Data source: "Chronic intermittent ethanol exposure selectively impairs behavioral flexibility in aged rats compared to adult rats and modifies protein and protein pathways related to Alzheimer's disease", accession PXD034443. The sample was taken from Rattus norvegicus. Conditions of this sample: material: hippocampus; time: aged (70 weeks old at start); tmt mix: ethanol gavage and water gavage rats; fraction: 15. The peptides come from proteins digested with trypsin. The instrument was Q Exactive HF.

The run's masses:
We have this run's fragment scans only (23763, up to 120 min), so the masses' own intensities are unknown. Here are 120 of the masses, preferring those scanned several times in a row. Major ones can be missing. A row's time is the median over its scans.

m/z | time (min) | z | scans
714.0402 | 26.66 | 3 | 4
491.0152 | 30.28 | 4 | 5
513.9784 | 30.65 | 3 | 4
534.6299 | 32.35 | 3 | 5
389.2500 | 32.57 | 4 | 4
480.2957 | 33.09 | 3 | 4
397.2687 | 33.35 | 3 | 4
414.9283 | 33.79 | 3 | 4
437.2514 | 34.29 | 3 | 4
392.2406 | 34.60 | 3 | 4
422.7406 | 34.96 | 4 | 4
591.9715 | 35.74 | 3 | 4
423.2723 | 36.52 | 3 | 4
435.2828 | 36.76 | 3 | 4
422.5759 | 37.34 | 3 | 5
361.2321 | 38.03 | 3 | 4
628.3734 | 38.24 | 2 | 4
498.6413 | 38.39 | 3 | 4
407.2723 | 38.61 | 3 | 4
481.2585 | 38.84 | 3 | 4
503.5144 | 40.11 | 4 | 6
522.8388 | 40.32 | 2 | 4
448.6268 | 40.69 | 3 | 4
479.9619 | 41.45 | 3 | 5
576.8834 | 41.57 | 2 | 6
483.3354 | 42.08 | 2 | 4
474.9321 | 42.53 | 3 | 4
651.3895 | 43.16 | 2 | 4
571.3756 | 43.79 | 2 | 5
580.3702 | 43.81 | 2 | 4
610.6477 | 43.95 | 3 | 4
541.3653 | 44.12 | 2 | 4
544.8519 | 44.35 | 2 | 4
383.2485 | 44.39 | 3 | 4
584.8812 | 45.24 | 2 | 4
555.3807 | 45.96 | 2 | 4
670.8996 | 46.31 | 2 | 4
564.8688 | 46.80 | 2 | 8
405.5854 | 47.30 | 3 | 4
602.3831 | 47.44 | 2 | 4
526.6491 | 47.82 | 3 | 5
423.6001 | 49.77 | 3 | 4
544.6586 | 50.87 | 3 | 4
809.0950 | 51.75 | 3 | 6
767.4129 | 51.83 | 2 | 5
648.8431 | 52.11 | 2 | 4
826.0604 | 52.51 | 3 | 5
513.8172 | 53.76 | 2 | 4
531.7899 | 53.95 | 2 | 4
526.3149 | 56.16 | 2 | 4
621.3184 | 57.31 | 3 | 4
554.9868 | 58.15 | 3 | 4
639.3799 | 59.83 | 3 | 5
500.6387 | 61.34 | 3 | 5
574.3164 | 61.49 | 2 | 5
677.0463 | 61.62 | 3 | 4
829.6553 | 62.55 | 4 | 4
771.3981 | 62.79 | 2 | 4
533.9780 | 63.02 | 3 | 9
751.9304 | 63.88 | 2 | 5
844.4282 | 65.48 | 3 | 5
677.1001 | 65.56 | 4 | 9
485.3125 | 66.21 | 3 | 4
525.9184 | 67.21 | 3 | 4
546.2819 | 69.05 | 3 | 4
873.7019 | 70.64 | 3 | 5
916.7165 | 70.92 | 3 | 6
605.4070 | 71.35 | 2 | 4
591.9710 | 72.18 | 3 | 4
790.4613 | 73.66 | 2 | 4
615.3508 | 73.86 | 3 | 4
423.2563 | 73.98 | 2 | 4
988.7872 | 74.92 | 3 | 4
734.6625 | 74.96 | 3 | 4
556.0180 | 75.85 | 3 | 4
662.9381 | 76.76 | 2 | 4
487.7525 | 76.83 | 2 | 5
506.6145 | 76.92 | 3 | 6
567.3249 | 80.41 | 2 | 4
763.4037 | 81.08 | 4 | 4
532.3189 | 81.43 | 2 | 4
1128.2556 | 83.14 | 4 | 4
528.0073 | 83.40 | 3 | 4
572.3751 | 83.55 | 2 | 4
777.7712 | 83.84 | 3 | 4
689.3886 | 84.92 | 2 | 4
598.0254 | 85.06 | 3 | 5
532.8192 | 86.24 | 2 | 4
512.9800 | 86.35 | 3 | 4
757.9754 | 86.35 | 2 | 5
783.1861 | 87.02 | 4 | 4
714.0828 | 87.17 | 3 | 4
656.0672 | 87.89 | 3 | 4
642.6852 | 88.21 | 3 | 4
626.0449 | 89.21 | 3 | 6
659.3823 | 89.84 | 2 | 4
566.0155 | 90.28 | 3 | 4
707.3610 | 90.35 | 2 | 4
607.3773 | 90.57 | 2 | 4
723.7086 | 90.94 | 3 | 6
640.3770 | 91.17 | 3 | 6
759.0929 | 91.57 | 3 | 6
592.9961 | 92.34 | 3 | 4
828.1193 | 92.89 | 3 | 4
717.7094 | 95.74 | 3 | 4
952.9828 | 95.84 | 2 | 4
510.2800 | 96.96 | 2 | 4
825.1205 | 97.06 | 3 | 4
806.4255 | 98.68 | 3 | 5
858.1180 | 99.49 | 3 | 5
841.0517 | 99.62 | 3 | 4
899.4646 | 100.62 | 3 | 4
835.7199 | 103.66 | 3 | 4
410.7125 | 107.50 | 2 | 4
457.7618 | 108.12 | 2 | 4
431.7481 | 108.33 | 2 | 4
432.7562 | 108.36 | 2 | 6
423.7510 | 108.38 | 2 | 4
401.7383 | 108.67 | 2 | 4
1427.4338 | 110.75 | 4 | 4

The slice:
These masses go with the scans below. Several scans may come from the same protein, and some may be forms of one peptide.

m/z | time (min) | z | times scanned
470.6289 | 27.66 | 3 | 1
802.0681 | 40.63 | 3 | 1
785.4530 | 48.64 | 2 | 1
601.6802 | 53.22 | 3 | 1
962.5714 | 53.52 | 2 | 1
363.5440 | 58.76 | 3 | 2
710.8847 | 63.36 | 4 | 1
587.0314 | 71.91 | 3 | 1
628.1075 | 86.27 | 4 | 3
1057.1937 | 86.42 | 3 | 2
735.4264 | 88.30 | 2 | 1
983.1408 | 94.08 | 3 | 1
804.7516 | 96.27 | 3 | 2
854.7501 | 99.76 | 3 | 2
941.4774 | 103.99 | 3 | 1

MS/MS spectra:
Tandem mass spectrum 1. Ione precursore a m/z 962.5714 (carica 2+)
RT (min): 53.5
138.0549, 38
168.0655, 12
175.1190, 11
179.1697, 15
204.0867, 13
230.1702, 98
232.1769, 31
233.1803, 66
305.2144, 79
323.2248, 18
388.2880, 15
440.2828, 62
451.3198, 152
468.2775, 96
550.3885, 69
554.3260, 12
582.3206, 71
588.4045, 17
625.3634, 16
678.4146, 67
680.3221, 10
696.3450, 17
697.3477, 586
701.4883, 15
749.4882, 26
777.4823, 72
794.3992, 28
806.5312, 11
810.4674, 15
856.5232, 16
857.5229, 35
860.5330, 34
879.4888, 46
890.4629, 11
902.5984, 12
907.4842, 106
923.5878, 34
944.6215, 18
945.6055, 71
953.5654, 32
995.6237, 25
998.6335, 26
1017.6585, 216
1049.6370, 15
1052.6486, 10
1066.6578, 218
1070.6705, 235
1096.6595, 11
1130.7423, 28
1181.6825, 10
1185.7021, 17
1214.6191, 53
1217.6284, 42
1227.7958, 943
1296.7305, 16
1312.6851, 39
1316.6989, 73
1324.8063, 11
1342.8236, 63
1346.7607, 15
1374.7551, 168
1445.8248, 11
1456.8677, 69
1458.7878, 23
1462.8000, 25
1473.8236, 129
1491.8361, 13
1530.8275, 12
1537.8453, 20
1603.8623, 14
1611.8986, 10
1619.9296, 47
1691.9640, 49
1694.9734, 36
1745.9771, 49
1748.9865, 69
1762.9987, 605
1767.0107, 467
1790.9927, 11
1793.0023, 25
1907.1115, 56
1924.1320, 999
Plausible peptides: no reliable match

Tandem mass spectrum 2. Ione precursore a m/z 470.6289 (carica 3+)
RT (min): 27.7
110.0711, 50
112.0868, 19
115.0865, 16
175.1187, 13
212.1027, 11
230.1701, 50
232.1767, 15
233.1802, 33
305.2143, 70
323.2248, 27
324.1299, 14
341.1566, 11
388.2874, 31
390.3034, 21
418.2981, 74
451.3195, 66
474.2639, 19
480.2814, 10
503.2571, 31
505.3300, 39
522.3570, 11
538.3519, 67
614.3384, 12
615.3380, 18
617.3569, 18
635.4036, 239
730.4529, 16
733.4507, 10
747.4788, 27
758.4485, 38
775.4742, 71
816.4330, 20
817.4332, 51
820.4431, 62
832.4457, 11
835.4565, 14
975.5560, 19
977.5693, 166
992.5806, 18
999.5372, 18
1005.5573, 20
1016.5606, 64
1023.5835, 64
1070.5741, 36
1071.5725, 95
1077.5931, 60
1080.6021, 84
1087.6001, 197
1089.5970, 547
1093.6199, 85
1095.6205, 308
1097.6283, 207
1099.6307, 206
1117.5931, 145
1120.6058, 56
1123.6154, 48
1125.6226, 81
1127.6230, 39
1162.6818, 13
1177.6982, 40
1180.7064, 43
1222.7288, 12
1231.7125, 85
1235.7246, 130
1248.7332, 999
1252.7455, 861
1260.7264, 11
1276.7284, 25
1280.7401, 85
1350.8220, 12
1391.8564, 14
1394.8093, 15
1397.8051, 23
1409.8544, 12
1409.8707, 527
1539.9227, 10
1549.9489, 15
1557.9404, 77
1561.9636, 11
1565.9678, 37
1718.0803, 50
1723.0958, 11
Plausible peptides:
1) (tmtpro)-LSNRPSK(tmtpro), probability 90%
Ion assignments:
- 112.0868: immonium R-NH3
- 305.2143: tag ion
- 390.3034: a1+
- 418.2981: b1+
- 451.3195: y1+
- 480.2814: b6++
- 505.3300: b2+
- 538.3519: y2+
- 635.4036: y3+
- 747.4788: a4+
- 758.4485: b4-NH3+
- 775.4742: b4+
- 975.5560: y6-NH3+
- 992.5806: y6+
- 1409.8707: prec+

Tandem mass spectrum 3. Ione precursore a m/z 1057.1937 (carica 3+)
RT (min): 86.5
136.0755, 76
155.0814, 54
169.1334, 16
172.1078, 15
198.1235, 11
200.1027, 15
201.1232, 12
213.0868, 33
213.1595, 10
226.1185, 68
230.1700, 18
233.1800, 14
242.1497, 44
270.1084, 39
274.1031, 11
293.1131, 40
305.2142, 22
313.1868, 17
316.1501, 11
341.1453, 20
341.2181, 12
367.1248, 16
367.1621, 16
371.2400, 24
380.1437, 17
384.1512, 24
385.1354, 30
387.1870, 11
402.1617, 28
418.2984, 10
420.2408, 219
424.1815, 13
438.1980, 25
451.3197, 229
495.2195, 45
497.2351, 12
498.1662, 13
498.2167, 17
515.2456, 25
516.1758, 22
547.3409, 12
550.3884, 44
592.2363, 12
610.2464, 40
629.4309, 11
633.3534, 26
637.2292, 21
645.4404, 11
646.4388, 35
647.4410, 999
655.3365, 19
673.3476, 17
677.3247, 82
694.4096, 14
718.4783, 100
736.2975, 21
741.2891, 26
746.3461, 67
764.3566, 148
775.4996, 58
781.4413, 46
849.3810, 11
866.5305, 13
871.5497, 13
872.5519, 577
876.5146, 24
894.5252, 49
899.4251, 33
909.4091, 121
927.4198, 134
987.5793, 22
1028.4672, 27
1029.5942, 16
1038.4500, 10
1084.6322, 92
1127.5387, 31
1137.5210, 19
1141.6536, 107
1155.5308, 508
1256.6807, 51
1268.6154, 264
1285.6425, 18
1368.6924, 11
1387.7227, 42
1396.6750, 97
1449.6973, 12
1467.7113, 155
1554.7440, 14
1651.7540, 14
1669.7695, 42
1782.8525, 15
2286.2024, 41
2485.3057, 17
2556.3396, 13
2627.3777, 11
Plausible peptides:
1) (tmtpro)-DPC(cam)SYEVLQASDIMDGPDPGAPVK(tmtpro), probability 99%
Ion assignments:
- 136.0755: immonium Y
- 155.0814: GP internal
- 172.1078: QA-CO internal
- 200.1027: QA internal
- 213.0868: PD internal
- 213.1595: VL internal
- 226.1185: PGA internal
- 242.1497: LQ internal
- 270.1084: DGP internal
- 274.1031: ASD internal
- 293.1131: YE internal
- 305.2142: tag ion
- 313.1868: LQA internal
- 316.1501: SDI internal
- 341.1453: DPGA internal
- 341.2181: VLQ internal
- 367.1621: GPDP internal
- 380.1437: SYE internal
- 385.1354: DGPD internal
- 387.1870: ASDI internal
- 402.1617: QASD internal
- 420.2408: b1+
- 438.1980: PDPGA internal
- 451.3197: y1+
- 550.3884: y2+
- 629.4309: y3-H2O+
- 637.2292: PC(cam)SYE internal
- 647.4410: y3+
- 677.3247: b3+
- 718.4783: y4+
- 736.2975: PC(cam)SYEV internal
- 746.3461: b4-H2O+
- 764.3566: b4+
- 775.4996: y5+
- 872.5519: y6+
- 899.4251: a5+
- 909.4091: b5-H2O+
- 927.4198: b5+
- 987.5793: y7+
- 1038.4500: b6-H2O+
- 1084.6322: y8+
- 1127.5387: a7+
- 1137.5210: b7-H2O+
- 1141.6536: y9+
- 1155.5308: b7+
- 1256.6807: y10+
- 1268.6154: b8+
- 1387.7227: y11+
- 1396.6750: b9+
- 1449.6973: b10-H2O+
- 1467.7113: b10+
- 1554.7440: b11+
- 1651.7540: b12-H2O+
- 1669.7695: b12+
- 1782.8525: b13+

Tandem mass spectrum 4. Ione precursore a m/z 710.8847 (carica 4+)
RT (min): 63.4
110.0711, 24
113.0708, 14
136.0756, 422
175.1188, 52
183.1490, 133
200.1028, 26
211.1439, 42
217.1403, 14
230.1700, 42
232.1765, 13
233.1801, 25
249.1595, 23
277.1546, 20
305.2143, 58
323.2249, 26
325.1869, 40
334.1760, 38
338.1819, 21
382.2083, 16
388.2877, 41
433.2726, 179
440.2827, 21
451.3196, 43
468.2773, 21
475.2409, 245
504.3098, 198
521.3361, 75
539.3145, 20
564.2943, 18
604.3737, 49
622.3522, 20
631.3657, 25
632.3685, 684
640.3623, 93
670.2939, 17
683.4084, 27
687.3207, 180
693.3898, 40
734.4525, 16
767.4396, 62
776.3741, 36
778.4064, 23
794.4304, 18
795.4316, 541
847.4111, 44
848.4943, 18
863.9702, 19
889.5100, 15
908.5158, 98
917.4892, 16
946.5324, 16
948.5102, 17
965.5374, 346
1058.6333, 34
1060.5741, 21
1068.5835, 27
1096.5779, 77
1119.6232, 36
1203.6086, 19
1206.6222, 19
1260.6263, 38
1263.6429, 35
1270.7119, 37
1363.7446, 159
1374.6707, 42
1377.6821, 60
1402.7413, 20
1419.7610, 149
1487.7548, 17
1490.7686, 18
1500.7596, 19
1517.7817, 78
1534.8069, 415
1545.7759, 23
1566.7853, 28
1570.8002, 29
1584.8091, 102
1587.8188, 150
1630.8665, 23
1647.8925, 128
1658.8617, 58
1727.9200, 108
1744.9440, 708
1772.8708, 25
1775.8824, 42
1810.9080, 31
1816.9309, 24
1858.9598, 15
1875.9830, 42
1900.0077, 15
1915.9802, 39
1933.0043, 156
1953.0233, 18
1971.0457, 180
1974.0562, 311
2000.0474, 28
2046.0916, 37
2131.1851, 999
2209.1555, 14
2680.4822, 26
Plausible peptides:
1) (tmtpro)-QAQYLGMPINGPFK(tmtpro)PDHYR, probability 99%
Ion assignments:
- 110.0711: immonium H
- 136.0756: immonium Y
- 175.1188: y1+
- 183.1490: PI-CO internal
- 200.1028: AQ internal
- 211.1439: PI internal
- 249.1595: YL-CO internal
- 277.1546: YL internal
- 305.2143: tag ion
- 325.1869: PIN internal
- 334.1760: YLG internal
- 338.1819: y2+
- 382.2083: PING internal
- 433.2726: b1+
- 475.2409: y3+
- 504.3098: b2+
- 604.3737: a3+
- 632.3685: b3+
- 670.2939: y5-NH3+
- 687.3207: y5+
- 734.4525: GPFK(tmtpro) internal
- 767.4396: a4+
- 778.4064: b4-NH3+
- 795.4316: b4+
- 863.9702: y12-H2O++
- 889.5100: PFK(tmtpro)PD internal
- 908.5158: b5+
- 948.5102: b6-NH3+
- 965.5374: b6+
- 1068.5835: a7+
- 1096.5779: b7+
- 1119.6232: y6+
- 1363.7446: y8+
- 1402.7413: b10-H2O+
- 1517.7817: y10-NH3+
- 1534.8069: y10+
- 1630.8665: y11-NH3+
- 1647.8925: y11+
- 1727.9200: y12-NH3+
- 1744.9440: y12+
- 1858.9598: y13-NH3+
- 1875.9830: y13+
- 1915.9802: y14-NH3+
- 1933.0043: y14+
- 2046.0916: y15+
- 2209.1555: y16+

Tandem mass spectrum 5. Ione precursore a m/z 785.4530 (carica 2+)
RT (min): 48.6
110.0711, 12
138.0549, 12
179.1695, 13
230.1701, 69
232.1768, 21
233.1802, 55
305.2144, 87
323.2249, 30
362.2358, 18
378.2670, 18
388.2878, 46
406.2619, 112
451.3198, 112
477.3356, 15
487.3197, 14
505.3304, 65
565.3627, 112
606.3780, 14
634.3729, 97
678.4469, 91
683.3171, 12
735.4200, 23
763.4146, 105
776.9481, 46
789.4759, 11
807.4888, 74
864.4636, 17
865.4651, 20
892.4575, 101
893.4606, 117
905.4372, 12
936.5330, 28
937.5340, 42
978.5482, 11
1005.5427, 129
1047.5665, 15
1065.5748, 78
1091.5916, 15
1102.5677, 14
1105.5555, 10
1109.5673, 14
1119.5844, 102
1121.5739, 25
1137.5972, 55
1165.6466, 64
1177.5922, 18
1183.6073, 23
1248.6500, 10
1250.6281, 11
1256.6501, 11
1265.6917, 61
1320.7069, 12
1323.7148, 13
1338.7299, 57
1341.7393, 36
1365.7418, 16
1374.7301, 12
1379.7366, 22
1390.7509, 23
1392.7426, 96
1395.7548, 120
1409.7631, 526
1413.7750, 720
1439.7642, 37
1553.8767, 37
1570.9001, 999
Plausible peptides:
1) (tmtpro)-TVEEELNK(tmtpro), probability 99%
Ion assignments:
- 305.2144: tag ion
- 378.2670: a1+
- 406.2619: b1+
- 451.3198: y1+
- 477.3356: a2+
- 487.3197: b2-H2O+
- 505.3304: b2+
- 565.3627: y2+
- 606.3780: a3+
- 634.3729: b3+
- 678.4469: y3+
- 735.4200: a4+
- 763.4146: b4+
- 789.4759: y4-H2O+
- 807.4888: y4+
- 864.4636: a5+
- 892.4575: b5+
- 936.5330: y5+
- 1005.5427: b6+
- 1047.5665: y6-H2O+
- 1065.5748: y6+
- 1091.5916: a7+
- 1102.5677: b7-NH3+
- 1119.5844: b7+

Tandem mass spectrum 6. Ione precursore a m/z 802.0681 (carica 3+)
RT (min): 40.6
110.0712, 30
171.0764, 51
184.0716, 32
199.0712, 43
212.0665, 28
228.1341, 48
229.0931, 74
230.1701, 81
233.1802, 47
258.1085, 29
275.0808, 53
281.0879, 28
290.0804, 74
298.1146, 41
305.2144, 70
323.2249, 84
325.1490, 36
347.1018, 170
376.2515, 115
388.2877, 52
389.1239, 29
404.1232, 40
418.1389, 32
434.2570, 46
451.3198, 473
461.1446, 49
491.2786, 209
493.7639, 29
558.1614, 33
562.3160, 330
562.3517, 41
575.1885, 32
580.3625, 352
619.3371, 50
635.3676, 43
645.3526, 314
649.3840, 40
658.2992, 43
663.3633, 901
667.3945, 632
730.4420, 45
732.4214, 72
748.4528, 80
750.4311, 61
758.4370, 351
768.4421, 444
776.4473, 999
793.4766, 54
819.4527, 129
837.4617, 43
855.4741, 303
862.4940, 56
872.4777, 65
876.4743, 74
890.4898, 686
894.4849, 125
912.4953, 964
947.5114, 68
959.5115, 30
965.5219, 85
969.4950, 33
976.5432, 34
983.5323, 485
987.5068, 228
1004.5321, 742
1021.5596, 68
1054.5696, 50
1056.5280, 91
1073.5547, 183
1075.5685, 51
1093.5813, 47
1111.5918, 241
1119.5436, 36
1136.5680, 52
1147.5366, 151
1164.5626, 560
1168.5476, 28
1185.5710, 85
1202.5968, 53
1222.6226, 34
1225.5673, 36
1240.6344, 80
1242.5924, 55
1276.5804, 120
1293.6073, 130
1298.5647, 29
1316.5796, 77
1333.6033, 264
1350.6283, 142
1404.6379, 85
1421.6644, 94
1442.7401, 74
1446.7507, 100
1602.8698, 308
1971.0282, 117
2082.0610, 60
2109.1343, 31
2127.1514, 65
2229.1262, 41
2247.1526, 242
Plausible peptides:
1) (tmtpro)-ADATLNNC(cam)EGAAGSTSEK(tmtpro), probability 99%
Ion assignments:
- 228.1341: LN internal
- 229.0931: NN internal
- 258.1085: EGA internal
- 275.0808: NC(cam) internal
- 290.0804: C(cam)E internal
- 305.2144: tag ion
- 347.1018: C(cam)EG internal
- 376.2515: b1+
- 389.1239: NNC(cam) internal
- 404.1232: NC(cam)E internal
- 418.1389: C(cam)EGA internal
- 451.3198: y1+
- 461.1446: NC(cam)EG internal
- 491.2786: b2+
- 562.3160: b3+
- 562.3517: y2-H2O+
- 580.3625: y2+
- 635.3676: a4+
- 645.3526: b4-H2O+
- 649.3840: y3-H2O+
- 663.3633: b4+
- 667.3945: y3+
- 748.4528: a5+
- 750.4311: y4-H2O+
- 758.4370: b5-H2O+
- 768.4421: y4+
- 776.4473: b5+
- 837.4617: y5-H2O+
- 855.4741: y5+
- 862.4940: a6+
- 872.4777: b6-H2O+
- 890.4898: b6+
- 894.4849: y6-H2O+
- 912.4953: y6+
- 965.5219: y7-H2O+
- 976.5432: a7+
- 983.5323: y7+
- 987.5068: b7-NH3+
- 1004.5321: b7+
- 1054.5696: y8+
- 1093.5813: y9-H2O+
- 1111.5918: y9+
- 1136.5680: a8+
- 1147.5366: b8-NH3+
- 1164.5626: b8+
- 1202.5968: prec++
- 1222.6226: y10-H2O+
- 1240.6344: y10+
- 1276.5804: b9-NH3+
- 1293.6073: b9+
- 1333.6033: b10-NH3+
- 1350.6283: b10+
- 1404.6379: b11-NH3+
- 1421.6644: b11+

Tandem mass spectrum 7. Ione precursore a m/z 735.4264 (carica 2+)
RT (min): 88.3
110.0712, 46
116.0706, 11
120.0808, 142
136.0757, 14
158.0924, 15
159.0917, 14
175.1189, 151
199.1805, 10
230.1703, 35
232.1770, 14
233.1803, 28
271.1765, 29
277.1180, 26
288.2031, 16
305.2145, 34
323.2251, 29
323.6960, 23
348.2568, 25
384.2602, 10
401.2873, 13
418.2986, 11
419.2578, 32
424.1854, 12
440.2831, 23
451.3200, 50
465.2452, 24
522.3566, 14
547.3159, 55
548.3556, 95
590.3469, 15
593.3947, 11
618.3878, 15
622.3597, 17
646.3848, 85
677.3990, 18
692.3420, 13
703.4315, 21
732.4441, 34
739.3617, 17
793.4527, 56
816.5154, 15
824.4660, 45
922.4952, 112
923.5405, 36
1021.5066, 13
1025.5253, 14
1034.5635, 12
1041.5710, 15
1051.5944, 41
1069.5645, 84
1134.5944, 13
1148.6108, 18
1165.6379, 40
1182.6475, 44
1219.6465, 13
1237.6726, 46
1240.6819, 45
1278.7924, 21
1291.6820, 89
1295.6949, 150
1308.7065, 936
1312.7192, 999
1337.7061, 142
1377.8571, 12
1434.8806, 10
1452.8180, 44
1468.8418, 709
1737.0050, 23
Plausible peptides:
1) (tmtpro)-NQVFEFLIR, probability 99%
Ion assignments:
- 120.0808: immonium F
- 158.0924: y1-NH3+
- 175.1189: y1+
- 271.1765: y2-NH3+
- 288.2031: y2+
- 305.2145: tag ion
- 384.2602: y3-NH3+
- 401.2873: y3+
- 419.2578: b1+
- 424.1854: FEF internal
- 547.3159: b2+
- 548.3556: y4+
- 618.3878: a3+
- 646.3848: b3+
- 677.3990: y5+
- 793.4527: b4+
- 824.4660: y6+
- 922.4952: b5+
- 923.5405: y7+
- 1034.5635: y8-NH3+
- 1041.5710: a6+
- 1051.5944: y8+
- 1069.5645: b6+
- 1182.6475: b7+

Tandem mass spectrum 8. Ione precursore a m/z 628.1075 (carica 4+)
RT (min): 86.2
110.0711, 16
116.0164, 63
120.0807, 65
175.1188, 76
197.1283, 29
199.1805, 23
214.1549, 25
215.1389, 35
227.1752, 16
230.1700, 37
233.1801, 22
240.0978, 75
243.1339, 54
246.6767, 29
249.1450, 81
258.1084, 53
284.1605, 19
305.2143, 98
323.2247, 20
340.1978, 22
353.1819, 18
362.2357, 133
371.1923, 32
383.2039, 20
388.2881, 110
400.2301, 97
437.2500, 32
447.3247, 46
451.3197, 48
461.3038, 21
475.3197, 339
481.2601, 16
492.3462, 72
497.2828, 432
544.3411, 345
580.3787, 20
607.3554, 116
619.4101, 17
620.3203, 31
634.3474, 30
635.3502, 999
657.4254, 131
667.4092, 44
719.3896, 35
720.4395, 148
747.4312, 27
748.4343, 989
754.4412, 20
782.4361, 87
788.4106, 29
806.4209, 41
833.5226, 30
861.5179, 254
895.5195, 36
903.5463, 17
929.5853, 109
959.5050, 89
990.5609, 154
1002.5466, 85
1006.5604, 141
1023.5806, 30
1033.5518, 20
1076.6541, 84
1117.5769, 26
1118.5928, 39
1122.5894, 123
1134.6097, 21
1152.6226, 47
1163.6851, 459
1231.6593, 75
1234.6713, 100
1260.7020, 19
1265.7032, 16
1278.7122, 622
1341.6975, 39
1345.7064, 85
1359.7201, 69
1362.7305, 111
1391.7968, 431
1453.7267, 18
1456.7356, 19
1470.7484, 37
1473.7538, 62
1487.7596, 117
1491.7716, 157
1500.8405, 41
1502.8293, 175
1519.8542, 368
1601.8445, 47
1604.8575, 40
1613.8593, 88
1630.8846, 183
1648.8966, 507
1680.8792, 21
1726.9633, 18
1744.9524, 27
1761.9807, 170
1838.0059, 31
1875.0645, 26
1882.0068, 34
Plausible peptides:
1) (tmtpro)-GLC(cam)LLEQIDSFK(tmtpro)PPQR, probability 99%
Ion assignments:
- 120.0807: immonium F
- 175.1188: y1+
- 199.1805: LL-CO internal
- 215.1389: LE-CO internal
- 227.1752: LL internal
- 240.0978: EQ-H2O internal
- 243.1339: LE internal
- 249.1450: y4++
- 258.1084: EQ internal
- 305.2143: tag ion
- 353.1819: LEQ-H2O internal
- 362.2357: b1+
- 371.1923: LEQ internal
- 383.2039: y3-NH3+
- 400.2301: y3+
- 447.3247: a2+
- 475.3197: b2+
- 497.2828: y4+
- 580.3787: FK(tmtpro) internal
- 607.3554: a3+
- 635.3502: b3+
- 667.4092: SFK(tmtpro) internal
- 720.4395: a4+
- 748.4343: b4+
- 782.4361: DSFK(tmtpro) internal
- 833.5226: a5+
- 861.5179: b5+
- 929.5853: y5+
- 990.5609: b6+
- 1076.6541: y6+
- 1163.6851: y7+
- 1260.7020: y8-H2O+
- 1278.7122: y8+
- 1391.7968: y9+
- 1502.8293: y10-NH3+
- 1519.8542: y10+
- 1630.8846: y11-H2O+
- 1648.8966: y11+
- 1744.9524: y12-NH3+
- 1761.9807: y12+
- 1875.0645: y13+

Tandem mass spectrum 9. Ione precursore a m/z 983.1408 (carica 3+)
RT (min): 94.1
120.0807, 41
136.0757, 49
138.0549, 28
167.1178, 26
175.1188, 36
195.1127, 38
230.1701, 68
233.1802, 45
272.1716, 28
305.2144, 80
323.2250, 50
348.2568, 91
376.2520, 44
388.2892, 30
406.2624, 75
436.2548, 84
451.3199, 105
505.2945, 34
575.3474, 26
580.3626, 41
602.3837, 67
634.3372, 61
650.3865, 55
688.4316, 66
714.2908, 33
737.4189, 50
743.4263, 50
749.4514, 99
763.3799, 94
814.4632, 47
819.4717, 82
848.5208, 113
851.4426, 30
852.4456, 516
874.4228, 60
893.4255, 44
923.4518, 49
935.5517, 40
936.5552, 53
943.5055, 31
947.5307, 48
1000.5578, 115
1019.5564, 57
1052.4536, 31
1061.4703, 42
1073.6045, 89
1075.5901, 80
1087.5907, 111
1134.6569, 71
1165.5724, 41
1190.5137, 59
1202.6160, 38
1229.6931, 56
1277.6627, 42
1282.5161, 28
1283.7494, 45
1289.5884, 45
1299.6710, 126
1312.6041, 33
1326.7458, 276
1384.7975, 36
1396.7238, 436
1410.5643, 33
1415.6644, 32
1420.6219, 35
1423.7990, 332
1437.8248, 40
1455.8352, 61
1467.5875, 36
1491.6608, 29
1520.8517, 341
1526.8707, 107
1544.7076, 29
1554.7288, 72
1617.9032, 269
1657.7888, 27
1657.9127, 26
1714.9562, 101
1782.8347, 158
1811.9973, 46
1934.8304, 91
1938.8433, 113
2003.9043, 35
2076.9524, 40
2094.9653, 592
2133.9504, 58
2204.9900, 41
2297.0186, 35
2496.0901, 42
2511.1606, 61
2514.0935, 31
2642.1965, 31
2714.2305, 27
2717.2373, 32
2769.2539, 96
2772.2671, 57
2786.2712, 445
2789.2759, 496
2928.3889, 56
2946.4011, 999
Plausible peptides:
1) (tmtpro)-MTLSDPSELDELMSEEAYEK(tmtpro) with a sodium ion in place of a proton (+21.982 Da); the site is not settled, probability 40%
2) something else, probability 60%
Ion assignments:
- 136.0757: immonium Y
- 305.2144: tag ion
- 436.2548: b1+
- 451.3199: y1+
- 580.3626: y2+
- 650.3865: b3+
- 737.4189: b4+
- 743.4263: y3+
- 814.4632: y4+
- 852.4456: b5+
- 943.5055: y5+
- 1165.5724: b8+
- 1415.6644: b10+
- 1544.7076: b11+
- 1657.7888: b12+
- 1782.8347: y12+
- 2133.9504: b16+
- 2204.9900: b17+

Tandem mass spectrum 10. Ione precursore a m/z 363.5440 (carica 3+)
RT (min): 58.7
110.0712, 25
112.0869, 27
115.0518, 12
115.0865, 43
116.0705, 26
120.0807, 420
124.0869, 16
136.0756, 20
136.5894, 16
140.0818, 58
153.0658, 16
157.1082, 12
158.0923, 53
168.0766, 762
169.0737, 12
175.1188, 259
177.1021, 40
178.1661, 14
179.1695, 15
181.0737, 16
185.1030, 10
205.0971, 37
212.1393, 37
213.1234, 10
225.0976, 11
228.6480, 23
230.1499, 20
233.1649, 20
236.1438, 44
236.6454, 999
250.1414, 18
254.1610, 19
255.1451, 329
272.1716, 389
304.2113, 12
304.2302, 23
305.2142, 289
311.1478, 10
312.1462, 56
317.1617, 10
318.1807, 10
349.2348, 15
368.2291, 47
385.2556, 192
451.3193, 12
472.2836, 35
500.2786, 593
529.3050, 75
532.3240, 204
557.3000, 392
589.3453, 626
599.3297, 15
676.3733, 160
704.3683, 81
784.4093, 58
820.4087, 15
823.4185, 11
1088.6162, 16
Plausible peptides:
1) (tmtpro)-HSSSLPR picked at isotope +1, probability 95%
Ion assignments:
- 110.0712: immonium H
- 112.0869: immonium R-NH3
- 136.5894: y2++
- 157.1082: y1-H2O+
- 158.0923: y1-NH3+
- 175.1188: y1+
- 236.6454: y4++
- 254.1610: y2-H2O+
- 255.1451: y2-NH3+
- 272.1716: y2+
- 305.2142: tag ion
- 368.2291: y3-NH3+
- 385.2556: y3+
- 472.2836: y4+
- 529.3050: b2+

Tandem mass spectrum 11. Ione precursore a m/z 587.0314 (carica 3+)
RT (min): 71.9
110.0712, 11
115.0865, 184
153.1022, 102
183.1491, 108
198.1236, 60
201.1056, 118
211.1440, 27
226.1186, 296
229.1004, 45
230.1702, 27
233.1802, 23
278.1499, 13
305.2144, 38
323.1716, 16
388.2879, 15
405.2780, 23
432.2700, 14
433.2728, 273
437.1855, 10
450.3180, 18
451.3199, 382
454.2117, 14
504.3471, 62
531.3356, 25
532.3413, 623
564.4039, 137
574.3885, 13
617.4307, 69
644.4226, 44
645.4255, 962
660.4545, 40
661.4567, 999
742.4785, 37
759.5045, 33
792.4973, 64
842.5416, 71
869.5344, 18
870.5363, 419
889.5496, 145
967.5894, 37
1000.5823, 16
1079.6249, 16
Plausible peptides:
1) (tmtpro)-QVLPQPMPIK(tmtpro), probability 99%
Ion assignments:
- 183.1491: LP-CO internal
- 198.1236: PQ-CO internal
- 201.1056: PM-CO internal
- 211.1440: LP internal
- 226.1186: PQ internal
- 229.1004: PM internal
- 305.2144: tag ion
- 323.1716: PQP internal
- 405.2780: a1+
- 433.2728: b1+
- 451.3199: y1+
- 454.2117: PQPM internal
- 504.3471: a2+
- 532.3413: b2+
- 564.4039: y2+
- 617.4307: a3+
- 645.4255: b3+
- 661.4567: y3+
- 742.4785: b4+
- 792.4973: y4+
- 842.5416: a5+
- 870.5363: b5+
- 889.5496: y5+
- 967.5894: b6+
- 1000.5823: y6-NH3+

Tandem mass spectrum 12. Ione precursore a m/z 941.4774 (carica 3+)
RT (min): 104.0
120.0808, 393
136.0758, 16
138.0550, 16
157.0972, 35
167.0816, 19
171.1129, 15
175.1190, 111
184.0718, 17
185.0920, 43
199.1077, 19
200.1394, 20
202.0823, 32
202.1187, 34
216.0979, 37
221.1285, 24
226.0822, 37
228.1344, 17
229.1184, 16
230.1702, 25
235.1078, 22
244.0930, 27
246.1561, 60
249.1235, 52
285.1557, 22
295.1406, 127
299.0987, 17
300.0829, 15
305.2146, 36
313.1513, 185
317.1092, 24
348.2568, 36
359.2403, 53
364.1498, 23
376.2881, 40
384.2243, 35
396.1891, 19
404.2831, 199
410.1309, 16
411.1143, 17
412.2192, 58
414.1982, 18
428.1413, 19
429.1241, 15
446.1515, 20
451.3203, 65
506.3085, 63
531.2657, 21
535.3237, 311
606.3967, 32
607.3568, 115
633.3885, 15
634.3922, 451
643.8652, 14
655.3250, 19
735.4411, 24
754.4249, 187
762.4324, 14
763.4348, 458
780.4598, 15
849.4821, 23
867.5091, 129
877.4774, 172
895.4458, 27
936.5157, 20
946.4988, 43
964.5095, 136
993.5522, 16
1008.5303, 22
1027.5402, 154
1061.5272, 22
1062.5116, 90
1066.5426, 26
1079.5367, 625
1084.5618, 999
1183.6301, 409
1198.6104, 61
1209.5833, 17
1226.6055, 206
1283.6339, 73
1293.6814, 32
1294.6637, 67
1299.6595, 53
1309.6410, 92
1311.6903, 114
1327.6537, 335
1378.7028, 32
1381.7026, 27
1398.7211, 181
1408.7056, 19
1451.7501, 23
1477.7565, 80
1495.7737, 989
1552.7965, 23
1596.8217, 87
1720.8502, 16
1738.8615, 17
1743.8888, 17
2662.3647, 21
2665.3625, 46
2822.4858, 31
Plausible peptides:
1) (tmtpro)-VMVENSDFTPSQVGC(cam)LFTFLAR, probability 99%
Ion assignments:
- 120.0808: immonium F
- 157.0972: VG internal
- 167.0816: PS-H2O internal
- 171.1129: TP-CO internal
- 175.1190: y1+
- 184.0718: NS-H2O internal
- 185.0920: PS internal
- 199.1077: TP internal
- 200.1394: QV-CO internal
- 202.0823: NS internal
- 216.0979: SQ internal
- 221.1285: FT-CO internal
- 226.0822: EN-H2O internal
- 228.1344: QV internal
- 229.1184: VE internal
- 244.0930: EN internal
- 246.1561: y2+
- 249.1235: FT internal
- 285.1557: QVG internal
- 295.1406: PSQ-H2O internal
- 299.0987: NSD-H2O internal
- 305.2146: tag ion
- 313.1513: PSQ internal
- 317.1092: NSD internal
- 359.2403: y3+
- 364.1498: DFT internal
- 376.2881: a1+
- 396.1891: FTF internal
- 404.2831: b1+
- 412.2192: PSQV internal
- 414.1982: TPSQ internal
- 446.1515: ENSD internal
- 506.3085: y4+
- 535.3237: b2+
- 606.3967: a3+
- 607.3568: y5+
- 634.3922: b3+
- 735.4411: a4+
- 754.4249: y6+
- 763.4348: b4+
- 849.4821: a5+
- 867.5091: y7+
- 877.4774: b5+
- 936.5157: a6+
- 946.4988: b6-H2O+
- 964.5095: b6+
- 1027.5402: y8+
- 1061.5272: b7-H2O+
- 1062.5116: b7-NH3+
- 1066.5426: y9-H2O+
- 1079.5367: b7+
- 1084.5618: y9+
- 1183.6301: y10+
- 1198.6104: a8+
- 1209.5833: b8-NH3+
- 1226.6055: b8+
- 1293.6814: y11-H2O+
- 1294.6637: y11-NH3+
- 1299.6595: a9+
- 1309.6410: b9-H2O+
- 1311.6903: y11+
- 1327.6537: b9+
- 1381.7026: y12-NH3+
- 1398.7211: y12+
- 1477.7565: y13-H2O+
- 1495.7737: y13+
- 1596.8217: y14+
- 1720.8502: b13-H2O+
- 1738.8615: b13+
- 1743.8888: y15+

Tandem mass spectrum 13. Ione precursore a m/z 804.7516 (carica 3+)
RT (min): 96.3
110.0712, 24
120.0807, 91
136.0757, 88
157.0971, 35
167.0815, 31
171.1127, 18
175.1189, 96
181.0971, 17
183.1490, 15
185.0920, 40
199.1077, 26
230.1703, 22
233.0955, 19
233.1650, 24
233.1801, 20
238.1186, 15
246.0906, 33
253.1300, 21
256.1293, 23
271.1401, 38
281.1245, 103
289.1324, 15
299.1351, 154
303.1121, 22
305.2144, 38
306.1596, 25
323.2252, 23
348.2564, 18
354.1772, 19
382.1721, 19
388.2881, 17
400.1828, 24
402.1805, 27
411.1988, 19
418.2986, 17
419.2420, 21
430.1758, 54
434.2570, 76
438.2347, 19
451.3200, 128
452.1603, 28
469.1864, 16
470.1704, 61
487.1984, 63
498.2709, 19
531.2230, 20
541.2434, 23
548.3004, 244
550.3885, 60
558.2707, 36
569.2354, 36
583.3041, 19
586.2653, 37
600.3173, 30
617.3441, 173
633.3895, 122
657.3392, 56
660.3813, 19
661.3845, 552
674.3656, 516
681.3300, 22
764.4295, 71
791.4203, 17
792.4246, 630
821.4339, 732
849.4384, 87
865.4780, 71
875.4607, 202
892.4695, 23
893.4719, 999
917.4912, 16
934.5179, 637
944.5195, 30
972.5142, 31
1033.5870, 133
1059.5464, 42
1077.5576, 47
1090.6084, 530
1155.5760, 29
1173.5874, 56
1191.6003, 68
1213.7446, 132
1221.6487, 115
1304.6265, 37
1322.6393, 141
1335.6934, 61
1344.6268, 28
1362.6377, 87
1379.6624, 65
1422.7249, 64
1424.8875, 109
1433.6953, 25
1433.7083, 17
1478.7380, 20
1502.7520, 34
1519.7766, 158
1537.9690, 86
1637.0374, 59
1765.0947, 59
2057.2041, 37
Plausible peptides:
1) (tmtpro)-ENLMTPSNMGVIFGPTLMR, probability 99%
Ion assignments:
- 120.0807: immonium F
- 157.0971: GV internal
- 167.0815: PS-H2O internal
- 171.1127: TP-CO internal
- 175.1189: y1+
- 181.0971: TP-H2O internal
- 185.0920: PS internal
- 199.1077: TP internal
- 233.0955: MT internal
- 238.1186: GPT-H2O internal
- 246.0906: NM internal
- 256.1293: GPT internal
- 281.1245: PSN-H2O internal
- 289.1324: y2-NH3+
- 299.1351: PSN internal
- 303.1121: NMG internal
- 305.2144: tag ion
- 306.1596: y2+
- 400.1828: TPSN internal
- 402.1805: NMGV internal
- 419.2420: y3+
- 430.1758: PSNM internal
- 434.2570: b1+
- 487.1984: PSNMG internal
- 548.3004: b2+
- 586.2653: PSNMGV internal
- 600.3173: y5-NH3+
- 617.3441: y5+
- 633.3895: a3+
- 657.3392: y6-NH3+
- 661.3845: b3+
- 674.3656: y6+
- 764.4295: a4+
- 792.4246: b4+
- 821.4339: y7+
- 865.4780: a5+
- 875.4607: b5-H2O+
- 893.4719: b5+
- 917.4912: y8-NH3+
- 934.5179: y8+
- 972.5142: b6-H2O+
- 1033.5870: y9+
- 1059.5464: b7-H2O+
- 1077.5576: b7+
- 1090.6084: y10+
- 1173.5874: b8-H2O+
- 1191.6003: b8+
- 1221.6487: y11+
- 1304.6265: b9-H2O+
- 1322.6393: b9+
- 1335.6934: y12+
- 1362.6377: b10-NH3+
- 1379.6624: b10+
- 1422.7249: y13+
- 1478.7380: b11+
- 1502.7520: y14-NH3+
- 1519.7766: y14+

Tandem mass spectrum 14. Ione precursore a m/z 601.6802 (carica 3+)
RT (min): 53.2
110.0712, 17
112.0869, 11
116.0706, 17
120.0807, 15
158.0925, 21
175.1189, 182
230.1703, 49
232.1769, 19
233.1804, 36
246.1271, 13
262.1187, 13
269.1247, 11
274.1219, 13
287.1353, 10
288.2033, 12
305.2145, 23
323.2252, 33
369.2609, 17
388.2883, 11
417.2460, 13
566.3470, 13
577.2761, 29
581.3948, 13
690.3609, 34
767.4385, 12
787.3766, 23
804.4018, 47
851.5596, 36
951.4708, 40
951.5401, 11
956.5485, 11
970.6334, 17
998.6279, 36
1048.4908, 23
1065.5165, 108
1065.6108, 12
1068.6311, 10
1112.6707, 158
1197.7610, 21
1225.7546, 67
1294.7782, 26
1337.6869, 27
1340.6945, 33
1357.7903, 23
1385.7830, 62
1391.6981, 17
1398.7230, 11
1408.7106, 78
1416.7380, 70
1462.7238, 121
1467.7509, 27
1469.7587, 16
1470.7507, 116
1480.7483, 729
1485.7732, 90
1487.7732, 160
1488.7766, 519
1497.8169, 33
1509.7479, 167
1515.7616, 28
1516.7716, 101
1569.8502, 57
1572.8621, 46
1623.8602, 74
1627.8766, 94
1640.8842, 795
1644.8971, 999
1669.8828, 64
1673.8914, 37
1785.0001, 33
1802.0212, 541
Plausible peptides:
1) (tmtpro)-K(tmtpro)NFNIC(cam)LER picked at isotope +1, probability 90%
Ion assignments:
- 112.0869: immonium R-NH3
- 120.0807: immonium F
- 158.0925: y1-NH3+
- 175.1189: y1+
- 287.1353: y2-NH3+
- 305.2145: tag ion
- 369.2609: b1++
- 417.2460: y3+
- 577.2761: y4+
- 690.3609: y5+
- 787.3766: y6-NH3+
- 804.4018: y6+
- 851.5596: b2+
- 951.4708: y7+
- 970.6334: a3+
- 998.6279: b3+
- 1048.4908: y8-NH3+
- 1065.5165: y8+
- 1112.6707: b4+
- 1197.7610: a5+
- 1225.7546: b5+
- 1357.7903: a6+
- 1385.7830: b6+
- 1802.0212: prec+

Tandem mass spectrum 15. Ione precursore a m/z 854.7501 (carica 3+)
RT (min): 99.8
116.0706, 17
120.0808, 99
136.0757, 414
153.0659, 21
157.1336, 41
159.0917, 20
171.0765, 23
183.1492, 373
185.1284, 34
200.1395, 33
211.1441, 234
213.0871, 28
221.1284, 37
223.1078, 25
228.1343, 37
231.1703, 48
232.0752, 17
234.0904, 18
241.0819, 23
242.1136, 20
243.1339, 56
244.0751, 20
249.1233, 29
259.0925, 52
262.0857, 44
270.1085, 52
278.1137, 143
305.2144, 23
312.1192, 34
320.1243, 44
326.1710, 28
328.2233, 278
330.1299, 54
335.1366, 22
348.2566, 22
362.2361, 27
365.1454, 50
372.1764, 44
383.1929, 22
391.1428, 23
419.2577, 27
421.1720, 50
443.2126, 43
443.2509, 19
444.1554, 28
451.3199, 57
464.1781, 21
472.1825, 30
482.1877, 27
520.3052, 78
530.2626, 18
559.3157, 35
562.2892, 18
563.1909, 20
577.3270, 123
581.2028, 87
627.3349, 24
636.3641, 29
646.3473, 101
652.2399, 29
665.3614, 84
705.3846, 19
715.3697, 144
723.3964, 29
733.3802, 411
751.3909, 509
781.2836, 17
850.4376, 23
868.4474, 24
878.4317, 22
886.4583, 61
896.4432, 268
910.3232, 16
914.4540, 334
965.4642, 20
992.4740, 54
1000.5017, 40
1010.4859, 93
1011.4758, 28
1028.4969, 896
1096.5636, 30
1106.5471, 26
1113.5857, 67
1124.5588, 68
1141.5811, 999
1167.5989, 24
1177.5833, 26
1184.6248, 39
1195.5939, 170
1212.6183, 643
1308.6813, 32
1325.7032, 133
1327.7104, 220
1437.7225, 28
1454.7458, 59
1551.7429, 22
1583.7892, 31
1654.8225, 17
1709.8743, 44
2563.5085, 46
Plausible peptides:
1) (tmtpro)-GGTGSSYNLAIEEAC(cam)TFGDPIV, probability 99%
Ion assignments:
- 120.0808: immonium F
- 136.0757: immonium Y
- 157.1336: LA-CO internal
- 183.1492: PI-CO internal
- 185.1284: LA internal
- 200.1395: NL-CO internal
- 211.1441: PI internal
- 213.0871: DP internal
- 221.1284: TF-CO internal
- 228.1343: NL internal
- 231.1703: y2+
- 232.0752: AC(cam) internal
- 234.0904: C(cam)T-CO internal
- 241.0819: EE-H2O internal
- 243.1339: IE internal
- 244.0751: C(cam)T-H2O internal
- 249.1233: TF internal
- 259.0925: EE internal
- 262.0857: C(cam)T internal
- 270.1085: GDP internal
- 278.1137: YN internal
- 305.2144: tag ion
- 312.1192: EEA-H2O internal
- 320.1243: FGD internal
- 326.1710: DPI internal
- 328.2233: y3+
- 330.1299: EEA internal
- 362.2361: b1+
- 365.1454: SYN internal
- 372.1764: IEE internal
- 383.1929: GDPI internal
- 419.2577: b2+
- 421.1720: TFGD internal
- 443.2126: AIEE internal
- 443.2509: y4+
- 520.3052: b3+
- 559.3157: b4-H2O+
- 577.3270: b4+
- 646.3473: b5-H2O+
- 723.3964: a6+
- 733.3802: b6-H2O+
- 751.3909: b6+
- 886.4583: a7+
- 896.4432: b7-H2O+
- 914.4540: b7+
- 1000.5017: a8+
- 1010.4859: b8-H2O+
- 1011.4758: b8-NH3+
- 1028.4969: b8+
- 1113.5857: a9+
- 1124.5588: b9-NH3+
- 1141.5811: b9+
- 1184.6248: a10+
- 1195.5939: b10-NH3+
- 1212.6183: b10+
- 1308.6813: b11-NH3+
- 1325.7032: b11+
- 1437.7225: b12-NH3+
- 1454.7458: b12+
- 1583.7892: b13+
- 1654.8225: b14+

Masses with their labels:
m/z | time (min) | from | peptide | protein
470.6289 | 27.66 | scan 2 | (tmtpro)-LSNRPSK(tmtpro) | Phactr1
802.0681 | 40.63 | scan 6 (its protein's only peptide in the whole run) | (tmtpro)-ADATLNNC(cam)EGAAGSTSEK(tmtpro) | Zfand5 (rests on one peptide)
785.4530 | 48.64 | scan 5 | (tmtpro)-TVEEELNK(tmtpro) | Vps8
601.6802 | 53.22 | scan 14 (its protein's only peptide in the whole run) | (tmtpro)-K(tmtpro)NFNIC(cam)LER picked at isotope +1 | Rph3a (rests on one peptide)
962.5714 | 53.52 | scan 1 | unassigned | -
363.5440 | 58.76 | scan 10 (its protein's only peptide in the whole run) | (tmtpro)-HSSSLPR picked at isotope +1 | Apc (rests on one peptide)
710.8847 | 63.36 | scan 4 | (tmtpro)-QAQYLGMPINGPFK(tmtpro)PDHYR | Ahcy
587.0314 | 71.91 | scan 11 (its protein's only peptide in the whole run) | (tmtpro)-QVLPQPMPIK(tmtpro) | Rph3a (rests on one peptide)
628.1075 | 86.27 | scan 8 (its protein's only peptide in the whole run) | (tmtpro)-GLC(cam)LLEQIDSFK(tmtpro)PPQR | Hbs1l (rests on one peptide)
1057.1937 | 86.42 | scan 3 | (tmtpro)-DPC(cam)SYEVLQASDIMDGPDPGAPVK(tmtpro) | Phactr1
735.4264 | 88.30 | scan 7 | (tmtpro)-NQVFEFLIR | Vps8
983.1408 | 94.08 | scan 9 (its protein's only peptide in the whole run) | (tmtpro)-MTLSDPSELDELMSEEAYEK(tmtpro) with a sodium ion in place of a proton (+21.982 Da) (unlocalised) (only a guess) | Gcsh, if the peptide is right (rests on one peptide)
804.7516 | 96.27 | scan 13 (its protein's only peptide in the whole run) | (tmtpro)-ENLMTPSNMGVIFGPTLMR | Ophn1 (rests on one peptide)
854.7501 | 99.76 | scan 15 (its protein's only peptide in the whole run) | (tmtpro)-GGTGSSYNLAIEEAC(cam)TFGDPIV | Ctsz (rests on one peptide)
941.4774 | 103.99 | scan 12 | (tmtpro)-VMVENSDFTPSQVGC(cam)LFTFLAR | Vps8

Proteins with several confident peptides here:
- Scans 2 and 3: 2 peptides of Phosphatase and actin regulator 1 (Phactr1, P62024). These scans cover residues 205-228 and 428-434 of its 580 residues.
- Scans 5, 7 and 12: 3 peptides of VPS8 subunit of CORVET complex (Vps8, A0A8I5XWN5). These scans cover residues 18-25, 751-759 and 817-838 of its 1431 residues.
- Scans 11 and 14: 2 peptides of Rabphilin-3A (Rph3a, P47709). These scans cover residues 161-170 and 500-508 of its 684 residues.